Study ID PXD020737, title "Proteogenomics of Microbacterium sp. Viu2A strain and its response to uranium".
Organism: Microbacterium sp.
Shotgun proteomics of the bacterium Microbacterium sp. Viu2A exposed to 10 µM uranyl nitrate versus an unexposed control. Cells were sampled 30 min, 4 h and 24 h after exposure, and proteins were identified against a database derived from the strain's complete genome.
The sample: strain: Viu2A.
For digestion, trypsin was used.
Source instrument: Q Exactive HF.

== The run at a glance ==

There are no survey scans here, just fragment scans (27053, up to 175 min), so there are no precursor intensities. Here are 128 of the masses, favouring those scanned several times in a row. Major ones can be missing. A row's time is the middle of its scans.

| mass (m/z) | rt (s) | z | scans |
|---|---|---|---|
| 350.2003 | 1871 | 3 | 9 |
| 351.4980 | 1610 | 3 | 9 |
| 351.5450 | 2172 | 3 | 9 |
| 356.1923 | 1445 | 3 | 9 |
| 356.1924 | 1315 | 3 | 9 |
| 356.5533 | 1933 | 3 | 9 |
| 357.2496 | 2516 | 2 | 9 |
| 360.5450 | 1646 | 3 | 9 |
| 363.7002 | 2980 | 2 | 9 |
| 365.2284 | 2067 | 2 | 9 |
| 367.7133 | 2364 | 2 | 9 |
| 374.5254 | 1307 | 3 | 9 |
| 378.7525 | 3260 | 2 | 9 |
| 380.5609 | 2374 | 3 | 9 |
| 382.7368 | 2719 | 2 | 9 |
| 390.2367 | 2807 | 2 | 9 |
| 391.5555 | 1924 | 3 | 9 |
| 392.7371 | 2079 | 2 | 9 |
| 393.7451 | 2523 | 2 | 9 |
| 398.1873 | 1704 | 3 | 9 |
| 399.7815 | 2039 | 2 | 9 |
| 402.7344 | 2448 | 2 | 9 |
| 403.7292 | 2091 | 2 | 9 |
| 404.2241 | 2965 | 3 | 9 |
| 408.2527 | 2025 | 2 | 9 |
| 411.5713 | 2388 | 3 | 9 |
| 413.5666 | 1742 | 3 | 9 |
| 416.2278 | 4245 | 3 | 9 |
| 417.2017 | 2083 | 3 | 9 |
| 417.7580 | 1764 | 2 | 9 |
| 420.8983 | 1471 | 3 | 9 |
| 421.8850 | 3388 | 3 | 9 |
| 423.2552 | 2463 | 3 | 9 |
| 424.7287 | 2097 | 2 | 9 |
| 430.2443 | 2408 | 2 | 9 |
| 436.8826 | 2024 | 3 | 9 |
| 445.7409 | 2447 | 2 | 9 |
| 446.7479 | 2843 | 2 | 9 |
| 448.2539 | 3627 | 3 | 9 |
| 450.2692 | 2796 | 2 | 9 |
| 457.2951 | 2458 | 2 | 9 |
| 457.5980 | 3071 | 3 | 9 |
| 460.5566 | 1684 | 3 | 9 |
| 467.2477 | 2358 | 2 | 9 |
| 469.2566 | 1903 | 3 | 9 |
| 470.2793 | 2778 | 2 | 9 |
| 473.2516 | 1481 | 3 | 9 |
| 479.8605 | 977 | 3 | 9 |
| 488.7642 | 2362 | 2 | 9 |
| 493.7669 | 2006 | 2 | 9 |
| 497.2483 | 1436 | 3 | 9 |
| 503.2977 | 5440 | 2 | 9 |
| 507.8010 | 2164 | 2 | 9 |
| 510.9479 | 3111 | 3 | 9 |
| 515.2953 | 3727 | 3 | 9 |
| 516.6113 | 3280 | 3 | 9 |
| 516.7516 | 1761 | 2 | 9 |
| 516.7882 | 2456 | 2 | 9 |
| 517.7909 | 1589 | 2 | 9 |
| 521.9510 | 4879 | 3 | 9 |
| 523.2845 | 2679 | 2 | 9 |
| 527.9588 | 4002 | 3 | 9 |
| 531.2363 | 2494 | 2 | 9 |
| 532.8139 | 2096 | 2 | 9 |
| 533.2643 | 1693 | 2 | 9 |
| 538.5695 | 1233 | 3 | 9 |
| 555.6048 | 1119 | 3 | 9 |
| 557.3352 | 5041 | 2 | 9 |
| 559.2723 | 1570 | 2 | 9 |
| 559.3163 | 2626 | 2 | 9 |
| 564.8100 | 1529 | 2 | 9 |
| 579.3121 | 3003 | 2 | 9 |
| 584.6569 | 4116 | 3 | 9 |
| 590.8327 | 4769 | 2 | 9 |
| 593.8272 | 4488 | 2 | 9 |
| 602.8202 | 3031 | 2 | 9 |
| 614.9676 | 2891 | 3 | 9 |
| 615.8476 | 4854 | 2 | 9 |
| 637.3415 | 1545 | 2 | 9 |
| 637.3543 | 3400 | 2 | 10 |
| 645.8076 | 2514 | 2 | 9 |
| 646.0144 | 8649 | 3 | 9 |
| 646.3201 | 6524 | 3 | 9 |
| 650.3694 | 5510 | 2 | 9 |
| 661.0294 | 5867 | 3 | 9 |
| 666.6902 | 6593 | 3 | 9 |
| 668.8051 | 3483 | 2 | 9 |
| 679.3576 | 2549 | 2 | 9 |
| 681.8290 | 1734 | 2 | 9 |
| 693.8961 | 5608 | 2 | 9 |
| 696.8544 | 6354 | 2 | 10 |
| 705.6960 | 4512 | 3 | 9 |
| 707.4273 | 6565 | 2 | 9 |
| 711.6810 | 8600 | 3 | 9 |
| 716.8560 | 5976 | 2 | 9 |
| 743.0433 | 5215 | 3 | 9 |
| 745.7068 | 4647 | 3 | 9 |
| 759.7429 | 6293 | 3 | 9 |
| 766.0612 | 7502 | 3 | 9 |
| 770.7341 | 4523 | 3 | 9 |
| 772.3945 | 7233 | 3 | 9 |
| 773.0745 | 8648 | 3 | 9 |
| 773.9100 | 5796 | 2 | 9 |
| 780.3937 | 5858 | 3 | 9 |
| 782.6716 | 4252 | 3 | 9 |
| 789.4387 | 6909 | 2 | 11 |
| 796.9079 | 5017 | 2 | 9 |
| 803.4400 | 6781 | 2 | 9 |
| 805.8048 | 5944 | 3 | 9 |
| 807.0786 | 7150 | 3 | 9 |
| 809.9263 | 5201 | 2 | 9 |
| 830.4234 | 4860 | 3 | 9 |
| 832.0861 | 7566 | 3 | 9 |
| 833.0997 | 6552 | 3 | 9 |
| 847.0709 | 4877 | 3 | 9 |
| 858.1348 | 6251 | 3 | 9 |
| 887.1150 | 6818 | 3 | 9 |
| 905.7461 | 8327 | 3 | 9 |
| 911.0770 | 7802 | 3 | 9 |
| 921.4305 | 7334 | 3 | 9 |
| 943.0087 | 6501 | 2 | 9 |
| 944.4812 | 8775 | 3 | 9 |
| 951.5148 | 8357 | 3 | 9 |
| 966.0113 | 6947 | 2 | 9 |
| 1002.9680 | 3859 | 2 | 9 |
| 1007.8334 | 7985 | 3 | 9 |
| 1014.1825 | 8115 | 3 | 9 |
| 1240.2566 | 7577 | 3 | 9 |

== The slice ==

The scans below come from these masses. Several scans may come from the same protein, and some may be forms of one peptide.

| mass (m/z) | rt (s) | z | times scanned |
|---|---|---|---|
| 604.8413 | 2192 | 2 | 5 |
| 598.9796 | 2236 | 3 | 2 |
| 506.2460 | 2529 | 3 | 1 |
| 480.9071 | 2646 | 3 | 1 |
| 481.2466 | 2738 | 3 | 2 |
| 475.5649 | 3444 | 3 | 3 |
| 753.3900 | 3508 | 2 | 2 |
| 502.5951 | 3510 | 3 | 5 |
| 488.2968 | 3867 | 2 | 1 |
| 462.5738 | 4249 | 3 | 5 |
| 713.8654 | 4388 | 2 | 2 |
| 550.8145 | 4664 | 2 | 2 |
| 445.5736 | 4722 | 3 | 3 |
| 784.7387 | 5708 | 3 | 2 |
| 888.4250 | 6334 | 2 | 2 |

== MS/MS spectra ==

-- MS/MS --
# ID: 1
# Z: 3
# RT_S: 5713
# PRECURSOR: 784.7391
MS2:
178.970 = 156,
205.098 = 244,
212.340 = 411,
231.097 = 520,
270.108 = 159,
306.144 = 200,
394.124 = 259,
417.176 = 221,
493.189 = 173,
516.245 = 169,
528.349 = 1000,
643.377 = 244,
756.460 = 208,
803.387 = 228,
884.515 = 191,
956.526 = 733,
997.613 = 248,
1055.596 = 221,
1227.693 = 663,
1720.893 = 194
First choice: FGTEVVYDDVTELQLDGPVKK, 90%
From: Thioredoxin reductase (trxB, A0AAD3X076, Microbacterium maritypicum)
Peak identities: 528.349 y(5), 643.377 y(6), 756.460 y(7), 884.515 y(8), 1227.693 y(11), 205.098 b(2), 306.144 b(3), 417.176 b(4)-H2O, 516.245 b(5)-H2O, 231.097 internal-TE, 270.108 internal-DGP, 394.124 internal-YDD, 493.189 internal-VYDD

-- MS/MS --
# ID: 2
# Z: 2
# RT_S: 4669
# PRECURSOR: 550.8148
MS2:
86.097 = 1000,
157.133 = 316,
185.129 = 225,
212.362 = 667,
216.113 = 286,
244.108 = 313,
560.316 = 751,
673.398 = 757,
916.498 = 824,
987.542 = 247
First choice: LAGWLAQVSR, 90%
From: Uroporphyrinogen decarboxylase (hemE, A0ACD4B4V2, Microbacterium maritypicum)
Peak identities: 560.316 y(5), 673.398 y(6), 916.498 y(8), 987.542 y(9), 185.129 b(2), 157.133 a(2), 216.113 internal-GW-CO, 244.108 internal-GW, 86.097 immonium L/I

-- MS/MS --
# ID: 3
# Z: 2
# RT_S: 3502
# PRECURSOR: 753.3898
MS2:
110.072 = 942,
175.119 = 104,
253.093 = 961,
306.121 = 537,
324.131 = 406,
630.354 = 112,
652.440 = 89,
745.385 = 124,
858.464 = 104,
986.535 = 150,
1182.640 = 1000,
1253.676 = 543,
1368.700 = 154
First choice: HDAPVQIDAEALAR, 99%
From: Histidine ammonia-lyase (hutH, A0AAD3ZXZ2, Microbacterium maritypicum)
Peak identities: 175.119 y(1), 630.354 y(6), 745.385 y(7), 858.464 y(8), 986.535 y(9), 1182.640 y(11), 1253.676 y(12), 1368.700 y(13), 253.093 b(2), 324.131 b(3), 306.121 b(3)-H2O, 110.072 immonium H

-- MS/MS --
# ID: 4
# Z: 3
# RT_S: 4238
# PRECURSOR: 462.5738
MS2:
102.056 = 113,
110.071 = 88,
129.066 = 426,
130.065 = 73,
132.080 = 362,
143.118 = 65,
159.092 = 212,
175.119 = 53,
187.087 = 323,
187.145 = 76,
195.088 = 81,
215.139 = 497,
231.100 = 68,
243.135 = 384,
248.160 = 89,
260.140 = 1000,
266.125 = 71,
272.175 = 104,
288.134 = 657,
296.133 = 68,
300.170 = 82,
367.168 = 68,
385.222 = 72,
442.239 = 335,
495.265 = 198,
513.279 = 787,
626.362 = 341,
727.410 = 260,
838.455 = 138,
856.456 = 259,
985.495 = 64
First choice: TWLEETLAGHTK, 99%
From: ATP-dependent Clp protease proteolytic subunit (NMQ05_07520, A0ACD4BAA0, Microbacterium maritypicum)
Peak identities: 248.160 y(2), 385.222 y(3), 442.239 y(4), 513.279 y(5), 626.362 y(6), 727.410 y(7), 856.456 y(8), 985.495 y(9), 288.134 b(2), 495.265 y(5)-H2O, 260.140 a(2), 129.066 internal-AG, 187.145 internal-TL-CO, 195.088 internal-GH, 215.139 internal-TL, 243.135 internal-LE, 266.125 internal-AGH, 272.175 internal-WL-CO, 296.133 internal-GHT, 300.170 internal-WL, 102.056 immonium E, 110.071 immonium H, 159.092 immonium W

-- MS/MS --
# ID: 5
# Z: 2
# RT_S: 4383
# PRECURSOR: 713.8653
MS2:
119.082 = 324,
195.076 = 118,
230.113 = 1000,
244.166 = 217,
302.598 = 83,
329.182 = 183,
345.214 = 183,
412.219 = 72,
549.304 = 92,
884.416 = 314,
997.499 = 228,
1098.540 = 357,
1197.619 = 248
First choice: TQVTLGYDGFTPK, 99%
From: Methionine adenosyltransferase (metK, A0ACD4BAM5, Microbacterium maritypicum)
Peak identities: 244.166 y(2), 345.214 y(3), 549.304 y(5), 884.416 y(8), 997.499 y(9), 1098.540 y(10), 1197.619 y(11), 230.113 b(2), 329.182 b(3), 412.219 b(4)-H2O

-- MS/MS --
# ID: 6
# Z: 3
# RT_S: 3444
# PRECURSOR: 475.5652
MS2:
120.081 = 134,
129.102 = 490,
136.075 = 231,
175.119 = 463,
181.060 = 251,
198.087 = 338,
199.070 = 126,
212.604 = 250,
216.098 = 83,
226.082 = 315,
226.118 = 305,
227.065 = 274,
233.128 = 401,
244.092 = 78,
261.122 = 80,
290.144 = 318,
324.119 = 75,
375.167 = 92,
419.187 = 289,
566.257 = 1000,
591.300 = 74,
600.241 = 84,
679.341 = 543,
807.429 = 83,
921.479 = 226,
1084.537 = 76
First choice: QDPYNKLFEDR, 99%
From: ATP-dependent Clp protease proteolytic subunit (NMQ05_07520, A0ACD4BAA0, Microbacterium maritypicum)
Peak identities: 175.119 y(1), 290.144 y(2), 419.187 y(3), 566.257 y(4), 679.341 y(5), 807.429 y(6), 921.479 y(7), 1084.537 y(8), 591.300 y(9)²⁺, 244.092 b(2), 226.082 b(2)-H2O, 227.065 b(2)-NH3, 324.119 b(3)-NH3, 600.241 b(5)-H2O, 216.098 a(2), 233.128 internal-PY-CO, 261.122 internal-PY, 375.167 internal-PYN, 120.081 immonium F, 136.075 immonium Y

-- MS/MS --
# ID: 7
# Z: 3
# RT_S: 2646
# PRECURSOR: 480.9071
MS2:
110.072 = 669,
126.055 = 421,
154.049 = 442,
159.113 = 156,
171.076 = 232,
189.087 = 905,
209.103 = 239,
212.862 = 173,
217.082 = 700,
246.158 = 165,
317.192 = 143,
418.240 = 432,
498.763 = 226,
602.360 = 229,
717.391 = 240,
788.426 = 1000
First choice: SELDAHADALTAAR, 99%
From: DNA repair protein RecN (recN, A0A4Y4BCY9, Microbacterium maritypicum)
Peak identities: 246.158 y(2), 317.192 y(3), 418.240 y(4), 602.360 y(6), 717.391 y(7), 788.426 y(8), 498.763 y(10)²⁺, 217.082 b(2), 189.087 a(2), 209.103 internal-AH, 110.072 immonium H

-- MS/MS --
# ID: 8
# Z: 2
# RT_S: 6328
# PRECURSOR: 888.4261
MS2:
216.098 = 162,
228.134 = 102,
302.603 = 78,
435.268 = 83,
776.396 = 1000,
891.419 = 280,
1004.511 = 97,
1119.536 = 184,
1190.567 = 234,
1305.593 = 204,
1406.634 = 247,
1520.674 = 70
First choice: AALNTDADLDPEDLFR, 99%
From: 2-oxoisovalerate dehydrogenase subunit alpha (MLI01_12640, A0A4Y4B6F8, Microbacterium maritypicum)
Peak identities: 435.268 y(3), 776.396 y(6), 891.419 y(7), 1004.511 y(8), 1119.536 y(9), 1190.567 y(10), 1305.593 y(11), 1406.634 y(12), 1520.674 y(13), 216.098 internal-NT, 228.134 internal-LN

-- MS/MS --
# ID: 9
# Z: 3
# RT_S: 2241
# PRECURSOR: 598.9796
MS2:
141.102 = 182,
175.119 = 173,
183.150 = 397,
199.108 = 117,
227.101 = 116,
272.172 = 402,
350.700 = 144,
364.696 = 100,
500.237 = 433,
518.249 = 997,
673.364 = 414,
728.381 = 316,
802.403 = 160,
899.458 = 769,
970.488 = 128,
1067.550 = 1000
First choice: HGVSHPLPAPEAEAQVR, 90%
From: Aspartate aminotransferase family protein (F6W70_04275, A0AAD3X5C3, Microbacterium maritypicum)
Peak identities: 175.119 y(1), 673.364 y(6), 802.403 y(7), 899.458 y(8), 970.488 y(9), 1067.550 y(10), 518.249 b(5), 728.381 b(7), 364.696 b(7)²⁺, 500.237 b(5)-H2O, 199.108 internal-PE-CO, 227.101 internal-PE

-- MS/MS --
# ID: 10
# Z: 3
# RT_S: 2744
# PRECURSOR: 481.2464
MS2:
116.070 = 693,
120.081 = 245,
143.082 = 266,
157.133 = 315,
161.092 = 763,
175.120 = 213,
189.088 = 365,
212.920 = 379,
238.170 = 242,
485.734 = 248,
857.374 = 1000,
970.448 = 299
First choice: STVALIDDHESVR, 90%
From: Response regulator (PWF71_05645, A0AAJ6ASL8, Microbacterium maritypicum)
Peak identities: 175.120 y(1), 857.374 y(7), 970.448 y(8), 485.734 y(8)²⁺, 189.088 b(2), 161.092 a(2)

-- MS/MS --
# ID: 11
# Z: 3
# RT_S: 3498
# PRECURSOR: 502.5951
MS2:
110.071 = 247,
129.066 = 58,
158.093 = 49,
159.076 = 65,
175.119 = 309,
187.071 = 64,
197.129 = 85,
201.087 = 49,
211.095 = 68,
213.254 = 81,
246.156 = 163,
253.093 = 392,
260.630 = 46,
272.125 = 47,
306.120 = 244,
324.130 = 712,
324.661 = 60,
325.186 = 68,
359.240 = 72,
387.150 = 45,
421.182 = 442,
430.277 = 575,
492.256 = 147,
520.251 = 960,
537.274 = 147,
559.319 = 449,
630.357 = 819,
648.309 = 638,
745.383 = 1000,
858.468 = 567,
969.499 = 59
The same neutral mass as scan 3, at another charge and at about the same time. The peaks in common include scan 3's b(2), b(3), y(1), y(6), y(7) and y(8).
First choice: HDAPVQIDAEALAR, 99%
From: Histidine ammonia-lyase (hutH, A0AAD3ZXZ2, Microbacterium maritypicum)
Peak identities: 175.119 y(1), 246.156 y(2), 359.240 y(3), 430.277 y(4), 559.319 y(5), 630.357 y(6), 745.383 y(7), 858.468 y(8), 253.093 b(2), 324.130 b(3), 421.182 b(4), 211.095 b(4)²⁺, 520.251 b(5), 260.630 b(5)²⁺, 648.309 b(6), 324.661 b(6)²⁺, 158.093 y(1)-NH3, 969.499 y(9)-NH3, 306.120 b(3)-H2O, 492.256 a(5), 159.076 internal-DA-CO, 187.071 internal-DA, 197.129 internal-PV, 201.087 internal-AE, 272.125 internal-AEA, 325.186 internal-PVQ, 387.150 internal-DAEA, 110.071 immonium H

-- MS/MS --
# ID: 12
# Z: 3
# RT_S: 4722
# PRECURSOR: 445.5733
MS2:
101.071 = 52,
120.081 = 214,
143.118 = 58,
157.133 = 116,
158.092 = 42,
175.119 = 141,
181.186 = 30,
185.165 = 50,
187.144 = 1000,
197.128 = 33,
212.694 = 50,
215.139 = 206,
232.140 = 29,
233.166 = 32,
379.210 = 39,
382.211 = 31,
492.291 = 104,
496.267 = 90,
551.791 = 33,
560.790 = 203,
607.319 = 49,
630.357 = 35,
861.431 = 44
First choice: TLELDRDLFGR, 99%
From: indole-3-glycerol-phosphate synthase (trpC1, A0A4Y4B577, Microbacterium maritypicum)
Peak identities: 175.119 y(1), 232.140 y(2), 379.210 y(3), 492.291 y(4), 607.319 y(5), 382.211 y(6)²⁺, 496.267 y(8)²⁺, 560.790 y(9)²⁺, 215.139 b(2), 158.092 y(1)-NH3, 551.791 y(9)-H2O²⁺, 197.128 b(2)-H2O, 187.144 a(2), 120.081 immonium F

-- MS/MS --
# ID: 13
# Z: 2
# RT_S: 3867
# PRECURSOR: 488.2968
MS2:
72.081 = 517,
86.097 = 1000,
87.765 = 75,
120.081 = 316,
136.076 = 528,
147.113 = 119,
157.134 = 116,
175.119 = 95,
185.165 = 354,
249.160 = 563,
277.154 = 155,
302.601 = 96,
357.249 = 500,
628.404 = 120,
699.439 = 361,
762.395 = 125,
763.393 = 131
First choice: LYATGLPLK, 99%
From: Response regulator (PWF71_05645, A0AAJ6ASL8, Microbacterium maritypicum)
Peak identities: 147.113 y(1), 357.249 y(3), 628.404 y(6), 699.439 y(7), 277.154 b(2), 249.160 a(2), 86.097 immonium L/I, 136.076 immonium Y

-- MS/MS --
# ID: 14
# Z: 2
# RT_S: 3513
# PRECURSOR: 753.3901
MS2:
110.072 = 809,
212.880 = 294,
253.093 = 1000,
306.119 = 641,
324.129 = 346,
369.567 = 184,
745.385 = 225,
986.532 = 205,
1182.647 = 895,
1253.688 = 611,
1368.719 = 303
The same precursor as scan 3 and at about the same time. Recurring here: that scan's b(2), b(3), y(7), y(9), y(11), y(12) and y(13).
First choice: HDAPVQIDAEALAR, 90%
From: Histidine ammonia-lyase (hutH, A0AAD3ZXZ2, Microbacterium maritypicum)
Peak identities: 745.385 y(7), 986.532 y(9), 1182.647 y(11), 1253.688 y(12), 1368.719 y(13), 253.093 b(2), 324.129 b(3), 306.119 b(3)-H2O, 110.072 immonium H

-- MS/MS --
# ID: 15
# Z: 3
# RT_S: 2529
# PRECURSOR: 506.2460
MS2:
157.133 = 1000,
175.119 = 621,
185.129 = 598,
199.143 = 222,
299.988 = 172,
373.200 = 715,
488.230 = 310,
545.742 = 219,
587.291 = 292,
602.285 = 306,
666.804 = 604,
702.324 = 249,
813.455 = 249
First choice: LAELDDDGDRIER, 99%
From: DNA repair protein RecN (recN, A0A4Y4BCY9, Microbacterium maritypicum)
Peak identities: 175.119 y(1), 373.200 y(6)²⁺, 488.230 y(8)²⁺, 545.742 y(9)²⁺, 602.285 y(10)²⁺, 666.804 y(11)²⁺, 702.324 y(12)²⁺, 185.129 b(2), 157.133 a(2)

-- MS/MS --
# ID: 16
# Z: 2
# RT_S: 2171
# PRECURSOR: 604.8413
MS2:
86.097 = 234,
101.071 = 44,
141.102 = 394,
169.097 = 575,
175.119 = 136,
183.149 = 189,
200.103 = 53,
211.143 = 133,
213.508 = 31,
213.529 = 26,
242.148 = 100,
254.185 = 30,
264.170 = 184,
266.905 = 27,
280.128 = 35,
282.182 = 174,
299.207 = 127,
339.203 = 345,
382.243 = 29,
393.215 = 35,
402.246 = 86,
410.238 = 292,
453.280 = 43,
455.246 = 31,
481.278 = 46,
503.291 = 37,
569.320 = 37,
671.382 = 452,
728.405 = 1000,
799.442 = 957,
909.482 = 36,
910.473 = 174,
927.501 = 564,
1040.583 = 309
First choice: APLQAGPATGAVR, 99%
From: Histidine ammonia-lyase (hutH, A0AAD3ZXZ2, Microbacterium maritypicum)
Peak identities: 175.119 y(1), 402.246 y(4), 503.291 y(5), 671.382 y(7), 728.405 y(8), 799.442 y(9), 927.501 y(10), 1040.583 y(11), 569.320 y(12)²⁺, 169.097 b(2), 282.182 b(3), 410.238 b(4), 481.278 b(5), 909.482 y(10)-H2O, 910.473 y(10)-NH3, 455.246 y(10)-H2O²⁺, 264.170 b(3)-H2O, 393.215 b(4)-NH3, 141.102 a(2), 254.185 a(3), 382.243 a(4), 453.280 a(5), 183.149 internal-PL-CO, 200.103 internal-QA, 211.143 internal-PL, 242.148 internal-LQ, 339.203 internal-PLQ, 86.097 immonium L/I, 101.071 immonium Q

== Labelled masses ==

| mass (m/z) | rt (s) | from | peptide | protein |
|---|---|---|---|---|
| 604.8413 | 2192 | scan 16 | APLQAGPATGAVR | hutH |
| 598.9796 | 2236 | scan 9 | HGVSHPLPAPEAEAQVR | Aspartate aminotransferase family protein (A0AAD3X5C3) |
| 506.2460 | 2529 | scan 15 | LAELDDDGDRIER | recN |
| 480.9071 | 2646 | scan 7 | SELDAHADALTAAR | recN |
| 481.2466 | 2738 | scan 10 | STVALIDDHESVR | Response regulator (A0AAJ6ASL8) |
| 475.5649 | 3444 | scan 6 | QDPYNKLFEDR | ATP-dependent Clp protease proteolytic subunit (A0ACD4BAA0) |
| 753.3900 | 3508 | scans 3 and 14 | HDAPVQIDAEALAR | hutH |
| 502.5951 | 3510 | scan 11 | HDAPVQIDAEALAR | hutH |
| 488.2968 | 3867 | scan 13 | LYATGLPLK | Response regulator (A0AAJ6ASL8) |
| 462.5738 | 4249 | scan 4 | TWLEETLAGHTK | ATP-dependent Clp protease proteolytic subunit (A0ACD4BAA0) |
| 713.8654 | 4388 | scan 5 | TQVTLGYDGFTPK | metK |
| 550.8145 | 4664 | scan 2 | LAGWLAQVSR | hemE |
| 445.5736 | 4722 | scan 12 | TLELDRDLFGR | trpC1 |
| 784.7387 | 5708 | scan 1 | FGTEVVYDDVTELQLDGPVKK | trxB |
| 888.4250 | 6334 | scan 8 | AALNTDADLDPEDLFR | 2-oxoisovalerate dehydrogenase subunit alpha (A0A4Y4B6F8) |

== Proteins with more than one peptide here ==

- Scans 3, 11, 14 and 16: 2 peptides of Histidine ammonia-lyase (hutH, A0AAD3ZXZ2, Microbacterium maritypicum). These scans cover residues 25-38 and 459-471 of its 513 residues.
- Scans 4 and 6: 2 peptides of ATP-dependent Clp protease proteolytic subunit (NMQ05_07520, A0ACD4BAA0, Microbacterium maritypicum). These scans cover residues 33-43 and 165-176 of its 213 residues.
- Scans 7 and 15: 2 peptides of DNA repair protein RecN (recN, A0A4Y4BCY9, Microbacterium maritypicum). These scans cover residues 340-352 and 362-375 of its 563 residues.
- Scans 10 and 13: 2 peptides of Response regulator (PWF71_05645, A0AAJ6ASL8, Microbacterium maritypicum). These scans cover residues 2-14 and 155-163 of its 219 residues.